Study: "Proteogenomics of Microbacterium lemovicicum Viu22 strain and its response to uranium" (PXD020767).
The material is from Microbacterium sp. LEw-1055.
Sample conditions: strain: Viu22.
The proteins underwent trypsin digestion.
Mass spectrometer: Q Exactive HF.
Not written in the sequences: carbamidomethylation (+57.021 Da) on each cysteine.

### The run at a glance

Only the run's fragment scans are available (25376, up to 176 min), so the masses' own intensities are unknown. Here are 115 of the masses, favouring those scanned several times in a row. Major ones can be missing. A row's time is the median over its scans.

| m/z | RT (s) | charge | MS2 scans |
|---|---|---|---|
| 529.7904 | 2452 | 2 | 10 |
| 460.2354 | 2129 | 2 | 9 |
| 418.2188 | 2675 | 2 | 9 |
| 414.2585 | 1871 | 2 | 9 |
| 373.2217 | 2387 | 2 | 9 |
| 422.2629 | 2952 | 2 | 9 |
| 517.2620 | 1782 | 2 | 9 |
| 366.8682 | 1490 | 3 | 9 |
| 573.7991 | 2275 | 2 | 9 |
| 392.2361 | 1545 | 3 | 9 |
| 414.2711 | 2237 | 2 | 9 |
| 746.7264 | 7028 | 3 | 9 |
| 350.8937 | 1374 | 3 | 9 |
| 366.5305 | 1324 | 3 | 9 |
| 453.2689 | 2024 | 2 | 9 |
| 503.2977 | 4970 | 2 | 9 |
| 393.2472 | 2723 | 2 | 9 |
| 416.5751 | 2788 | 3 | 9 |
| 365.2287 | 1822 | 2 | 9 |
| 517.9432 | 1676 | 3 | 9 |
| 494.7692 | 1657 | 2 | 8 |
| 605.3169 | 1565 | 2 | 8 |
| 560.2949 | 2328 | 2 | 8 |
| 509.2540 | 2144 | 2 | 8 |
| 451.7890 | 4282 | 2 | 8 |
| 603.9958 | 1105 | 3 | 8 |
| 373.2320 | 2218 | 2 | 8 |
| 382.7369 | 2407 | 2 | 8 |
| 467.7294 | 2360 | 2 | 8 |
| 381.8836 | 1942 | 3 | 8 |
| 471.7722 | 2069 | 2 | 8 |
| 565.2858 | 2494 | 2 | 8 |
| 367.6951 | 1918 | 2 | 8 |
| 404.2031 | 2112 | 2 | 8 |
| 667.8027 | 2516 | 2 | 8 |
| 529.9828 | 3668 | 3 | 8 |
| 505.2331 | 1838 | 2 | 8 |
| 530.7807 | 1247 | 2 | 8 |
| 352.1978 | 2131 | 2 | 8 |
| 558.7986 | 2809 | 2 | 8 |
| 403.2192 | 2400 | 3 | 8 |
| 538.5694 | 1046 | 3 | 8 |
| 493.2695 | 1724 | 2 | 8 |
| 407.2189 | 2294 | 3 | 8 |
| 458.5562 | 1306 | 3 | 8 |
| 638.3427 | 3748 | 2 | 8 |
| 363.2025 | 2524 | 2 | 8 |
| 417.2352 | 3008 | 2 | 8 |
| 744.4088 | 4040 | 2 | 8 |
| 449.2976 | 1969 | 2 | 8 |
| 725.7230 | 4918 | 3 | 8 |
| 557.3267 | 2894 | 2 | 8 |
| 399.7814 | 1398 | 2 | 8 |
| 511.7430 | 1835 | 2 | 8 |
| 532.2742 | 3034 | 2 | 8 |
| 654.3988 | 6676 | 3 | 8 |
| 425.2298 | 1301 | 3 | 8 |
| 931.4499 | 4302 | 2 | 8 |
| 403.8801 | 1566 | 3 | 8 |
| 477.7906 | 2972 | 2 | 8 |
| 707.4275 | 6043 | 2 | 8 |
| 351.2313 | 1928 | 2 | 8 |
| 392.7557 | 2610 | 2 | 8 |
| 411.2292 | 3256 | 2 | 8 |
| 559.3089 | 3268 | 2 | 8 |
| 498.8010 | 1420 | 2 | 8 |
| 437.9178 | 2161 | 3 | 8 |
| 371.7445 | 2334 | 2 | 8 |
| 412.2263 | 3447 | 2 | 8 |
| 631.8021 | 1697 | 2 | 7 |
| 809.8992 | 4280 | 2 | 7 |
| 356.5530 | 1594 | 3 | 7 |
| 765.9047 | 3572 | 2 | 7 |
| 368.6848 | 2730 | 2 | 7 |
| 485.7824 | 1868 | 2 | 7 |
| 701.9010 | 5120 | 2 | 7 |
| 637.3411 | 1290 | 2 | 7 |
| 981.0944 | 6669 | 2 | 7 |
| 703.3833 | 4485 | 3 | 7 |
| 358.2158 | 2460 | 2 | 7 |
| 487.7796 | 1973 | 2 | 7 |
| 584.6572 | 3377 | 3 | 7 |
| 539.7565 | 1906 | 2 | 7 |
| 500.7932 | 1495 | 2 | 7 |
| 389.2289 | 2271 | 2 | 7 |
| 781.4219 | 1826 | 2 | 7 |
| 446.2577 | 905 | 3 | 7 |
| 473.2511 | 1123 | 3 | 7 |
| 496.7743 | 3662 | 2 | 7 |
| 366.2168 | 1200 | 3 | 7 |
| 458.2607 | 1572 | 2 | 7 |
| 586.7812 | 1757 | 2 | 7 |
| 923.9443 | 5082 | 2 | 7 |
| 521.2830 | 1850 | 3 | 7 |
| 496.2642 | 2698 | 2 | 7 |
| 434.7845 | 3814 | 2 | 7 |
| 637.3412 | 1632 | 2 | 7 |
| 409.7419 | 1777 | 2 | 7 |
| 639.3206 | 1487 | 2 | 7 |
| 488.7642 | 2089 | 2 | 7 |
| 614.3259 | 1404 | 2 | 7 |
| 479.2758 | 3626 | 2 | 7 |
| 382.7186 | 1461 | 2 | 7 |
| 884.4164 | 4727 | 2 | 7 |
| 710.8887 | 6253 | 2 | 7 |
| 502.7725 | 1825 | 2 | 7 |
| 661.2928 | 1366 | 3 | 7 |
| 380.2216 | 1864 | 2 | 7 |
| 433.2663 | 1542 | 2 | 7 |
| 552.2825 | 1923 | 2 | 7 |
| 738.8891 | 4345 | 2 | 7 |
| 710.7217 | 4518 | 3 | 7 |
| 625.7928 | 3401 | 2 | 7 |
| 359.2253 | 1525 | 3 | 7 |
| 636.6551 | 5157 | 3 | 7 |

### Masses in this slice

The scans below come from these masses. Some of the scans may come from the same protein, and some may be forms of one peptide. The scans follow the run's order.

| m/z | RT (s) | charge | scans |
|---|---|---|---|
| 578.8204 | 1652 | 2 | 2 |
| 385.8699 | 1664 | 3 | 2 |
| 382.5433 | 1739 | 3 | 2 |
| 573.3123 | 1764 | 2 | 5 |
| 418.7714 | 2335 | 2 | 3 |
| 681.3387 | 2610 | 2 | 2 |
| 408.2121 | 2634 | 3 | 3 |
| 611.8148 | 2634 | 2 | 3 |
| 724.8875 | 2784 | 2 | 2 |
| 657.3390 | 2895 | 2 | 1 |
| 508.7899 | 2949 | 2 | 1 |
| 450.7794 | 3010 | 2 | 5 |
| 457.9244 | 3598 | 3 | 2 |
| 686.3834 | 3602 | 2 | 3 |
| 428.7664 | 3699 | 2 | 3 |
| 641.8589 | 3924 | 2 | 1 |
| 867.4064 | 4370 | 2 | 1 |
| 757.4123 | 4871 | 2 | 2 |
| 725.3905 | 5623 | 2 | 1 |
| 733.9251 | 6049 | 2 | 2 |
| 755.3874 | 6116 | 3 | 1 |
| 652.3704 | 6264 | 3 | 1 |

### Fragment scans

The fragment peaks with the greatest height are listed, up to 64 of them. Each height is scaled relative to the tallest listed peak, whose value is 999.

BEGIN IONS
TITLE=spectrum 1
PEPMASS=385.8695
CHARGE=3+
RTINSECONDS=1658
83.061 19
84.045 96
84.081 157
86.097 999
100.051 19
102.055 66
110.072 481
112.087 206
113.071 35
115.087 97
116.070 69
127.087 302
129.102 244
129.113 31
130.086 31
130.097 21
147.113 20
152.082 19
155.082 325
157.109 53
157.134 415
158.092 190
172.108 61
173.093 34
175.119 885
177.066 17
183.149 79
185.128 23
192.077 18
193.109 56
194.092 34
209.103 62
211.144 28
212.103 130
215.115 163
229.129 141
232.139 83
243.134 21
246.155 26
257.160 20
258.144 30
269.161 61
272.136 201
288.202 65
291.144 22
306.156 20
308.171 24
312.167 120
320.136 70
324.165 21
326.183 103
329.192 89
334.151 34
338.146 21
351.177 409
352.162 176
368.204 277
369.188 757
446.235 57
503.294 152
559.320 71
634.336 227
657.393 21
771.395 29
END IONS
Assignment: AIEAHMTNLR
Probability correct: 0.99
Protein: Chemotaxis protein CheY (NS220_11090, A0A147EWD5, Microbacterium testaceum)
Peak identities:
| m/z | ion |
|---|---|
| 84.045 | E-H2O immonium |
| 86.097 | L/I immonium |
| 102.055 | E immonium |
| 110.072 | H immonium |
| 112.087 | R-NH3 immonium |
| 129.113 | R immonium |
| 157.109 | y1-H2O |
| 157.134 | a2 |
| 158.092 | y1-NH3 |
| 175.119 | y1 |
| 185.128 | b2 |
| 288.202 | y2 |
| 320.136 | int(EAH-H2O) |
| 338.146 | int(EAH) |
| 503.294 | y4 |
| 634.336 | y5 |
| 771.395 | y6 |

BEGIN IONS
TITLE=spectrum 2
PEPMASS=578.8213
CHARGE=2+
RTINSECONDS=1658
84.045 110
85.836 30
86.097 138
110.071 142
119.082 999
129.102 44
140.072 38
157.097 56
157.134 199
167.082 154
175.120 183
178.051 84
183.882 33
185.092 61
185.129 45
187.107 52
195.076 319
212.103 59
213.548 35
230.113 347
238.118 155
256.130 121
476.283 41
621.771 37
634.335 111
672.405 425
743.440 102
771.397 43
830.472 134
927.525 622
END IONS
Assignment: TQPSAPVTVTR
Probability correct: 0.99
Peak identities:
| m/z | ion |
|---|---|
| 84.045 | Q-NH3 immonium |
| 175.120 | y1 |
| 212.103 | b2-H2O |
| 230.113 | b2 |
| 238.118 | int(PSA-H2O) |
| 256.130 | int(PSA) |
| 476.283 | y4 |
| 672.405 | y6 |
| 743.440 | y7 |
| 830.472 | y8 |
| 927.525 | y9 |

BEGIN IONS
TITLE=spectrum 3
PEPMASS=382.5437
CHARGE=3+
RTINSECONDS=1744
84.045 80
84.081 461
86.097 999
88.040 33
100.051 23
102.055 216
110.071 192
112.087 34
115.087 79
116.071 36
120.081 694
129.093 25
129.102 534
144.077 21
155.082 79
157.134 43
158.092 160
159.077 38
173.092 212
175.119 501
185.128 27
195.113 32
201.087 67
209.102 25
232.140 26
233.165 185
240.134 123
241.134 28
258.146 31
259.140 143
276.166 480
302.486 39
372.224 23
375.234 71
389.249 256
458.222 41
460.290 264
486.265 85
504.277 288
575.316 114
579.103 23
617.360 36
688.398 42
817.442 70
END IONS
Assignment: AEKELDALTR
Probability correct: 0.99
Peak identities:
| m/z | ion |
|---|---|
| 84.045 | E-H2O immonium |
| 84.081 | K-NH3 immonium |
| 86.097 | L/I immonium |
| 88.040 | D immonium |
| 102.055 | E immonium |
| 112.087 | R-NH3 immonium |
| 157.134 | int(AL-CO) |
| 158.092 | y1-NH3 |
| 173.092 | a2 |
| 175.119 | y1 |
| 185.128 | int(AL) |
| 201.087 | b2 |
| 240.134 | int(EK-H2O) |
| 258.146 | int(EK) |
| 259.140 | y2-NH3 |
| 276.166 | y2 |
| 372.224 | y3-NH3 |
| 389.249 | y3 |
| 458.222 | b4 |
| 460.290 | y4 |
| 575.316 | y5 |
| 688.398 | y6 |
| 817.442 | y7 |

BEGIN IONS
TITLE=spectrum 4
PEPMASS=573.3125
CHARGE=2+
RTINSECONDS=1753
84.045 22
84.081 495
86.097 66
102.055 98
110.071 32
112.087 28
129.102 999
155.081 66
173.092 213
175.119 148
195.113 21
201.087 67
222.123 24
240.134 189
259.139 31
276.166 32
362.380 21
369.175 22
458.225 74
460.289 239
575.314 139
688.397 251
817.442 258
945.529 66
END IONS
Same neutral mass as scan 3, in a different charge state and at about the same time. Shared peaks include scan 3's b2, b4, y1, y2, y4, y5, y6 and y7.
Assignment: AEKELDALTR
Probability correct: 0.99
Peak identities:
| m/z | ion |
|---|---|
| 84.045 | E-H2O immonium |
| 84.081 | K-NH3 immonium |
| 86.097 | L/I immonium |
| 102.055 | E immonium |
| 112.087 | R-NH3 immonium |
| 173.092 | a2 |
| 175.119 | y1 |
| 201.087 | b2 |
| 259.139 | y2-NH3 |
| 276.166 | y2 |
| 458.225 | b4 |
| 460.289 | y4 |
| 575.314 | y5 |
| 688.397 | y6 |
| 817.442 | y7 |
| 945.529 | y8 |

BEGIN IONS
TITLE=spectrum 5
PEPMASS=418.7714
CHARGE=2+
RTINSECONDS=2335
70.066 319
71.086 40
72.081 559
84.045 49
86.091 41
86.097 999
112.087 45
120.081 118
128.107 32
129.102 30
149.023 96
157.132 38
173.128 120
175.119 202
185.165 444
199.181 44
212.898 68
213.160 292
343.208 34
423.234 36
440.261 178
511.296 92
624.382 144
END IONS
Assignment: VLIAPPAR
Probability correct: 0.99
Peak identities:
| m/z | ion |
|---|---|
| 70.066 | P immonium |
| 72.081 | V immonium |
| 86.097 | L/I immonium |
| 112.087 | R-NH3 immonium |
| 175.119 | y1 |
| 185.165 | a2 |
| 213.160 | b2 |
| 343.208 | y3 |
| 423.234 | y4-NH3 |
| 440.261 | y4 |
| 511.296 | y5 |
| 624.382 | y6 |

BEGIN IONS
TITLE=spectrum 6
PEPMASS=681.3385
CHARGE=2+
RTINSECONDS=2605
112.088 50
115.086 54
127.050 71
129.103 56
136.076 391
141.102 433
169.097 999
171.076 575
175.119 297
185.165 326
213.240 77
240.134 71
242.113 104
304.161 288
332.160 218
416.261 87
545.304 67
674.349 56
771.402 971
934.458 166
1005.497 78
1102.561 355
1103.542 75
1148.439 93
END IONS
Assignment: TSAPAYPEEGALR
Probability correct: 0.99
Protein: Sulfurtransferase (RSA3_13020, A0A147F583, Microbacterium testaceum)
Peak identities:
| m/z | ion |
|---|---|
| 112.088 | R-NH3 immonium |
| 136.076 | Y immonium |
| 141.102 | int(AP-CO) |
| 169.097 | int(AP) |
| 171.076 | b2-H2O |
| 175.119 | y1 |
| 240.134 | int(APA) |
| 242.113 | b3-H2O |
| 332.160 | int(PAY) |
| 416.261 | y4 |
| 545.304 | y5 |
| 674.349 | y6 |
| 771.402 | y7 |
| 934.458 | y8 |
| 1005.497 | y9 |
| 1102.561 | y10 |

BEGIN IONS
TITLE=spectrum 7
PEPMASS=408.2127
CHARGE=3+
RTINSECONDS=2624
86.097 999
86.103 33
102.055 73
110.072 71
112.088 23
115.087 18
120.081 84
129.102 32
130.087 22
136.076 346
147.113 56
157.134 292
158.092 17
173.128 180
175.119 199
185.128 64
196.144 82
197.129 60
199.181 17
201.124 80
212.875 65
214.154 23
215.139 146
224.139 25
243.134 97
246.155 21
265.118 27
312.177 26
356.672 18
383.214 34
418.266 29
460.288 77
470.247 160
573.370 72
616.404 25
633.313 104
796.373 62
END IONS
Assignment: ALLEYYSAHR
Probability correct: 0.99
Peak identities:
| m/z | ion |
|---|---|
| 86.097 | L/I immonium |
| 102.055 | E immonium |
| 110.072 | H immonium |
| 112.088 | R-NH3 immonium |
| 136.076 | Y immonium |
| 157.134 | a2 |
| 158.092 | y1-NH3 |
| 175.119 | y1 |
| 185.128 | b2 |
| 215.139 | int(LE-CO) |
| 243.134 | int(LE) |
| 312.177 | y2 |
| 383.214 | y3 |
| 470.247 | y4 |
| 633.313 | y5 |
| 796.373 | y6 |

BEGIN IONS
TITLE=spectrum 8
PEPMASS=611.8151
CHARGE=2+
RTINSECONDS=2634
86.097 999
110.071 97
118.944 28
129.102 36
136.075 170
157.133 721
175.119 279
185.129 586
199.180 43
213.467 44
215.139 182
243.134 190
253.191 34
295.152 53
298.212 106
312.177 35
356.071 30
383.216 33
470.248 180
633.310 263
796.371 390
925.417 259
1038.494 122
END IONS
The same neutral mass as scan 7, at another charge and at about the same time. Shared peaks include scan 7's b2, y1, y2, y3, y4, y5 and y6.
Assignment: ALLEYYSAHR
Probability correct: 0.99
Peak identities:
| m/z | ion |
|---|---|
| 86.097 | L/I immonium |
| 110.071 | H immonium |
| 136.075 | Y immonium |
| 157.133 | a2 |
| 175.119 | y1 |
| 185.129 | b2 |
| 215.139 | int(LE-CO) |
| 243.134 | int(LE) |
| 295.152 | y2-NH3 |
| 298.212 | b3 |
| 312.177 | y2 |
| 383.216 | y3 |
| 470.248 | y4 |
| 633.310 | y5 |
| 796.371 | y6 |
| 925.417 | y7 |
| 1038.494 | y8 |

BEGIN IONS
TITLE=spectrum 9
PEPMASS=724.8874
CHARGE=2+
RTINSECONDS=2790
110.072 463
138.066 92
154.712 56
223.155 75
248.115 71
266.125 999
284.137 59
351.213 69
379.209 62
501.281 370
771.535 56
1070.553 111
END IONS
Assignment: AGHIPSAQSVPWAK
Probability correct: 0.60
Alternative assignments: other, probability 0.40
Protein: Sulfurtransferase (RSA3_13020, A0A147F583, Microbacterium testaceum), if the peptide is right
Peak identities:
| m/z | ion |
|---|---|
| 110.072 | H immonium |
| 248.115 | b3-H2O |
| 266.125 | b3 |
| 284.137 | int(PW) |
| 351.213 | a4 |
| 379.209 | b4 |
| 501.281 | y4 |
| 1070.553 | y10 |

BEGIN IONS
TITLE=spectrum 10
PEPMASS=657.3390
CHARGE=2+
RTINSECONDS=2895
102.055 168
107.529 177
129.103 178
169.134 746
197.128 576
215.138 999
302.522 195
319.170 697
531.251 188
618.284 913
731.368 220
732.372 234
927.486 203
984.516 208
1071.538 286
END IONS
Assignment: ELSGPVLSPDGSR
Probability correct: 0.99
Peak identities:
| m/z | ion |
|---|---|
| 102.055 | a1 |
| 169.134 | int(PV-CO) |
| 197.128 | int(PV) |
| 215.138 | a2 |
| 319.170 | y3 |
| 531.251 | y5 |
| 618.284 | y6 |
| 731.368 | y7 |
| 927.486 | y9 |
| 984.516 | y10 |
| 1071.538 | y11 |

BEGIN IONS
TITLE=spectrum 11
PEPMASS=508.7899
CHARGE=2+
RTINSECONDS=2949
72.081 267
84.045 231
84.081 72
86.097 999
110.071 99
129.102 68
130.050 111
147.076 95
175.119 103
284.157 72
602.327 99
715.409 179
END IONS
Assignment: TSILEGQLR
Probability correct: 0.90
Peak identities:
| m/z | ion |
|---|---|
| 84.045 | E-H2O immonium |
| 86.097 | L/I immonium |
| 175.119 | y1 |
| 284.157 | b3-H2O |
| 602.327 | y5 |
| 715.409 | y6 |

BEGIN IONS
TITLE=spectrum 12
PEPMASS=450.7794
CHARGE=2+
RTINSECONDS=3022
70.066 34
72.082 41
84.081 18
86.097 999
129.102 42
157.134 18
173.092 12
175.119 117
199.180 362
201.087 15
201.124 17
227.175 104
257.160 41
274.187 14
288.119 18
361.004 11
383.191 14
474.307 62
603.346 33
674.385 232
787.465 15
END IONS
Assignment: LLAESIVR
Probability correct: 0.99
Peak identities:
| m/z | ion |
|---|---|
| 72.082 | V immonium |
| 86.097 | L/I immonium |
| 173.092 | int(AE-CO) |
| 175.119 | y1 |
| 199.180 | a2 |
| 201.087 | int(AE) |
| 201.124 | int(SI) |
| 227.175 | b2 |
| 257.160 | y2-NH3 |
| 274.187 | y2 |
| 288.119 | int(AES) |
| 474.307 | y4 |
| 603.346 | y5 |
| 674.385 | y6 |
| 787.465 | y7 |

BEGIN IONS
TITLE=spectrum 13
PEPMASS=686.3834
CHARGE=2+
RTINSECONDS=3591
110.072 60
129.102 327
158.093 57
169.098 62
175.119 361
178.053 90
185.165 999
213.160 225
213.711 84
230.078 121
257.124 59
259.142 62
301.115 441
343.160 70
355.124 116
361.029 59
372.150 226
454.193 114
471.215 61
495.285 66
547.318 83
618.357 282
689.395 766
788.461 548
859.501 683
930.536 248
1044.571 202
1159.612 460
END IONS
Assignment: VIDNAAVAAASLTR
Probability correct: 0.99
Peak identities:
| m/z | ion |
|---|---|
| 158.093 | y1-NH3 |
| 175.119 | y1 |
| 185.165 | a2 |
| 213.160 | b2 |
| 230.078 | int(DN) |
| 257.124 | int(NAA) |
| 259.142 | y2-NH3 |
| 301.115 | int(DNA) |
| 343.160 | int(IDN) |
| 372.150 | int(DNAA) |
| 547.318 | y5 |
| 618.357 | y6 |
| 689.395 | y7 |
| 788.461 | y8 |
| 859.501 | y9 |
| 930.536 | y10 |
| 1044.571 | y11 |
| 1159.612 | y12 |

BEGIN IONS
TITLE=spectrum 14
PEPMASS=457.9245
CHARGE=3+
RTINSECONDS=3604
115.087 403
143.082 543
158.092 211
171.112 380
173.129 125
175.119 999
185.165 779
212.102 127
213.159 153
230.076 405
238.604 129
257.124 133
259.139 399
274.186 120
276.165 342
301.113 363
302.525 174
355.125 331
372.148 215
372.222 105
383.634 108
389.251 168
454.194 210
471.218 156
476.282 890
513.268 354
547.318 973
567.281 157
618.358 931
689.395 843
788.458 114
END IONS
Same neutral mass as scan 13, at another charge and at about the same time. The peaks in common include that scan's b2, y1, y5, y6, y7 and y8.
Assignment: VIDNAAVAAASLTR
Probability correct: 0.99
Peak identities:
| m/z | ion |
|---|---|
| 115.087 | int(AA-CO) |
| 143.082 | int(AA) |
| 158.092 | y1-NH3 |
| 171.112 | int(AV) |
| 175.119 | y1 |
| 185.165 | a2 |
| 213.159 | b2 |
| 230.076 | int(DN) |
| 257.124 | int(NAA) |
| 259.139 | y2-NH3 |
| 276.165 | y2 |
| 301.113 | int(DNA) |
| 372.148 | int(DNAA) |
| 372.222 | y3-NH3 |
| 389.251 | y3 |
| 476.282 | y4 |
| 513.268 | b5 |
| 547.318 | y5 |
| 567.281 | b6-NH3 |
| 618.358 | y6 |
| 689.395 | y7 |
| 788.458 | y8 |

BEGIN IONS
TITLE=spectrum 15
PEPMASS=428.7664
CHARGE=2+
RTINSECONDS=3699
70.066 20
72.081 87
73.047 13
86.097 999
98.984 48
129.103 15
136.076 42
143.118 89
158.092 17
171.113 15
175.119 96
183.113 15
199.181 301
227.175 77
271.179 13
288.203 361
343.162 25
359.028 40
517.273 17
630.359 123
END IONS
Assignment: LLLNDLR
Probability correct: 0.95
Peak identities:
| m/z | ion |
|---|---|
| 86.097 | L/I immonium |
| 158.092 | y1-NH3 |
| 175.119 | y1 |
| 199.181 | a2 |
| 227.175 | b2 |
| 271.179 | y2-NH3 |
| 288.203 | y2 |
| 343.162 | int(LND) |
| 517.273 | y4 |
| 630.359 | y5 |

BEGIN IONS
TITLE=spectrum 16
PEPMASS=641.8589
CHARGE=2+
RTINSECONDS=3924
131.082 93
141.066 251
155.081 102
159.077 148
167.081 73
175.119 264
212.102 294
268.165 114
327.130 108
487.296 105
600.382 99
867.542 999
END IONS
Assignment: GTADAPGLLAVAAR
Probability correct: 0.90
Peak identities:
| m/z | ion |
|---|---|
| 131.082 | a2 |
| 141.066 | b2-H2O |
| 155.081 | int(PG) |
| 159.077 | b2 |
| 175.119 | y1 |
| 212.102 | b3-H2O |
| 268.165 | int(PGL) |
| 327.130 | b4-H2O |
| 487.296 | y5 |
| 600.382 | y6 |
| 867.542 | y9 |

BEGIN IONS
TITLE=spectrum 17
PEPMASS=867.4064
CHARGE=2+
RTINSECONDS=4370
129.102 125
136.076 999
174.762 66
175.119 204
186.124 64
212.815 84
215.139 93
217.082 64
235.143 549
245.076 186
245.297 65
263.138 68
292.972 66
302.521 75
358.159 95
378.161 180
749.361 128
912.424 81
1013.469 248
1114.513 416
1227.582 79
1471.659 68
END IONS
Assignment: YVDELTTYSVEQMR
Probability correct: 0.99
Peak identities:
| m/z | ion |
|---|---|
| 136.076 | Y immonium |
| 175.119 | y1 |
| 215.139 | int(LT) |
| 217.082 | int(DE-CO) |
| 235.143 | a2 |
| 245.076 | int(DE) |
| 263.138 | b2 |
| 358.159 | int(DEL) |
| 378.161 | b3 |
| 749.361 | y6 |
| 912.424 | y7 |
| 1013.469 | y8 |
| 1114.513 | y9 |
| 1227.582 | y10 |
| 1471.659 | y12 |

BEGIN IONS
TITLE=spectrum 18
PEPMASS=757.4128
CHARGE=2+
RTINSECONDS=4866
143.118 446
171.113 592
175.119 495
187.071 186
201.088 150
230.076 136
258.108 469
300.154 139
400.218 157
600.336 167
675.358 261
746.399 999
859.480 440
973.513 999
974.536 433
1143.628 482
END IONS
Assignment: LGEAGINIAGMQIAR
Probability correct: 0.99
Peak identities:
| m/z | ion |
|---|---|
| 143.118 | a2 |
| 171.113 | b2 |
| 175.119 | y1 |
| 187.071 | int(GE) |
| 201.088 | int(EA) |
| 258.108 | int(GEA) |
| 300.154 | b3 |
| 675.358 | y6 |
| 746.399 | y7 |
| 859.480 | y8 |
| 973.513 | y9 |
| 1143.628 | y11 |

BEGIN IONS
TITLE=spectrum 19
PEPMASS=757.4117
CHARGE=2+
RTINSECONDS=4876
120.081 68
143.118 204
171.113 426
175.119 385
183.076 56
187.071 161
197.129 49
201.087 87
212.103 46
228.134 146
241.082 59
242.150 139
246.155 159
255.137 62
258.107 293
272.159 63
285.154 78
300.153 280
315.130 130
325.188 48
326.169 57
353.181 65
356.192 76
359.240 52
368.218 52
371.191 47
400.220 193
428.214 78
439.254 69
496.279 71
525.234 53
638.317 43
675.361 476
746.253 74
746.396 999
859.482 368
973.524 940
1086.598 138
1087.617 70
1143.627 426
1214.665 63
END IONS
Same precursor as scan 18 and at about the same time. Shared peaks include that scan's b2, b3, y1, y6, y7, y8, y9 and y11.
Assignment: LGEAGINIAGMQIAR
Probability correct: 0.99
Peak identities:
| m/z | ion |
|---|---|
| 143.118 | a2 |
| 171.113 | b2 |
| 175.119 | y1 |
| 183.076 | int(EA-H2O) |
| 187.071 | int(GE) |
| 201.087 | int(EA) |
| 228.134 | int(IN) |
| 242.150 | int(QI) |
| 246.155 | y2 |
| 258.107 | int(GEA) |
| 272.159 | a3 |
| 285.154 | int(GIN) |
| 300.153 | b3 |
| 315.130 | int(GEAG) |
| 353.181 | b4-H2O |
| 356.192 | int(AGIN) |
| 359.240 | y3 |
| 371.191 | b4 |
| 400.220 | a5 |
| 428.214 | b5 |
| 638.317 | b7-NH3 |
| 675.361 | y6 |
| 746.396 | y7 |
| 859.482 | y8 |
| 973.524 | y9 |
| 1086.598 | y10 |
| 1143.627 | y11 |
| 1214.665 | y12 |

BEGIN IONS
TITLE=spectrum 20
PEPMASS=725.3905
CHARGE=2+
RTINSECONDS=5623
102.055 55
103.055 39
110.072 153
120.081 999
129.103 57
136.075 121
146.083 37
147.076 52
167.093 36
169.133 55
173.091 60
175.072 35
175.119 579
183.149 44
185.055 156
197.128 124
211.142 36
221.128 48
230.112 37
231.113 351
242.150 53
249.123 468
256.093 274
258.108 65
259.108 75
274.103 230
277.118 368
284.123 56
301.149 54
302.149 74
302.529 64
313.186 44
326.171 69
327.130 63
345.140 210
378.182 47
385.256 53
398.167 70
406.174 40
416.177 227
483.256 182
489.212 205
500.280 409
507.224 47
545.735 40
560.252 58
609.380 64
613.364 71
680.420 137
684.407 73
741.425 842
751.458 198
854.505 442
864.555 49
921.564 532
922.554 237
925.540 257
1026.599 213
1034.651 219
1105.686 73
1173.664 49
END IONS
Assignment: EFFTAIGAIPVER
Probability correct: 0.99
Peak identities:
| m/z | ion |
|---|---|
| 102.055 | a1 |
| 120.081 | F immonium |
| 169.133 | int(PV-CO) |
| 173.091 | int(TA) |
| 175.119 | y1 |
| 183.149 | int(IP-CO) |
| 197.128 | int(PV) |
| 211.142 | int(IP) |
| 242.150 | int(AIG) |
| 249.123 | a2 |
| 259.108 | b2-H2O |
| 277.118 | b2 |
| 313.186 | int(AIGA) |
| 326.171 | int(PVE) |
| 406.174 | b3-H2O |
| 483.256 | y4-NH3 |
| 500.280 | y4 |
| 507.224 | b4-H2O |
| 613.364 | y5 |
| 684.407 | y6 |
| 741.425 | y7 |
| 854.505 | y8 |
| 925.540 | y9 |
| 1026.599 | y10 |
| 1173.664 | y11 |
Probably co-isolated: DSAAAIGLAAAILHR, 2+, precursor 725.41. Ions: b3 274.103, b4 345.140, b5 416.177, y5 609.380, y6 680.420, y7 751.458, y9 921.564, y10 1034.651, y11 1105.686

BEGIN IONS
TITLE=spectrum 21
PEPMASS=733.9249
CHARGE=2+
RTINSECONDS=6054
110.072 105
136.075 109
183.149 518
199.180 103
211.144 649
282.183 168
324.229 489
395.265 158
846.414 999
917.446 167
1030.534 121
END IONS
Assignment: ILPLLAPMSEVAGR
Probability correct: 0.85
Alternative assignments: other, probability 0.15
Peak identities:
| m/z | ion |
|---|---|
| 183.149 | int(LP-CO) |
| 199.180 | a2 |
| 211.144 | int(LP) |
| 282.183 | int(LAP) |
| 324.229 | b3 |
| 395.265 | int(PLLA) |
| 846.414 | y8 |
| 917.446 | y9 |
| 1030.534 | y10 |

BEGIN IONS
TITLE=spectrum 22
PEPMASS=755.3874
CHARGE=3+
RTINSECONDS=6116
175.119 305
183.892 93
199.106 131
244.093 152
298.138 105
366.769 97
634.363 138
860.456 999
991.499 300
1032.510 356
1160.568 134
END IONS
Assignment: ARFEAGATLDQLMPEAFAAVR
Probability correct: 0.90
Peak identities:
| m/z | ion |
|---|---|
| 175.119 | y1 |
| 244.093 | int(DQ) |
| 298.138 | int(PEA) |
| 634.363 | y6 |
| 860.456 | y8 |
| 991.499 | y9 |
| 1032.510 | b10 |
| 1160.568 | b11 |

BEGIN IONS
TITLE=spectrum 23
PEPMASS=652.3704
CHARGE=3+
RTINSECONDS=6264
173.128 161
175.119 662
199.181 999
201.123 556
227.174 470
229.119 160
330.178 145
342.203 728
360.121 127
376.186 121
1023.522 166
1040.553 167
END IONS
Assignment: LLDLFSILPSEERAPVR
Probability correct: 0.85
Alternative assignments: other, probability 0.15
Peak identities:
| m/z | ion |
|---|---|
| 173.128 | int(SI-CO) |
| 175.119 | y1 |
| 199.181 | a2 |
| 201.123 | int(SI) |
| 227.174 | b2 |
| 229.119 | int(LD) |
| 342.203 | b3 |
| 376.186 | int(DLF) |
| 1023.522 | y9-NH3 |
| 1040.553 | y9 |

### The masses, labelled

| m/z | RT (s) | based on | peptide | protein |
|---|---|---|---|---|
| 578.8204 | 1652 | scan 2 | TQPSAPVTVTR | - |
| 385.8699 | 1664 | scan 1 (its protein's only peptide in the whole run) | AIEAHMTNLR | Chemotaxis protein CheY (A0A147EWD5) (rests on one peptide) |
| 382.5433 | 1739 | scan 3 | AEKELDALTR | - |
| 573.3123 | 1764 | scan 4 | AEKELDALTR | - |
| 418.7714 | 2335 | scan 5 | VLIAPPAR | - |
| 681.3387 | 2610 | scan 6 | TSAPAYPEEGALR | Sulfurtransferase (A0A147F583) |
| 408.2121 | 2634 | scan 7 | ALLEYYSAHR | - |
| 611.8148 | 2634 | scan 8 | ALLEYYSAHR | - |
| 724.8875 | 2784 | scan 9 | AGHIPSAQSVPWAK (uncertain) | Sulfurtransferase (A0A147F583), if the peptide is right |
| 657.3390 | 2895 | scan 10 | ELSGPVLSPDGSR | - |
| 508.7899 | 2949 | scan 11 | TSILEGQLR | - |
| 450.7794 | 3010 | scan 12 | LLAESIVR | - |
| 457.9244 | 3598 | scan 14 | VIDNAAVAAASLTR | - |
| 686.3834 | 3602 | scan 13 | VIDNAAVAAASLTR | - |
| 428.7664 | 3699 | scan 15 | LLLNDLR | - |
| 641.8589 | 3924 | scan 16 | GTADAPGLLAVAAR | - |
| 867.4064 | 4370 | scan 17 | YVDELTTYSVEQMR | - |
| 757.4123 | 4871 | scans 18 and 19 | LGEAGINIAGMQIAR | - |
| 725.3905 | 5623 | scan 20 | EFFTAIGAIPVER | - |
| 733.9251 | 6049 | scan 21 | ILPLLAPMSEVAGR | - |
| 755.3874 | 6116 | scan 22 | ARFEAGATLDQLMPEAFAAVR | - |
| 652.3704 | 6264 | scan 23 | LLDLFSILPSEERAPVR | - |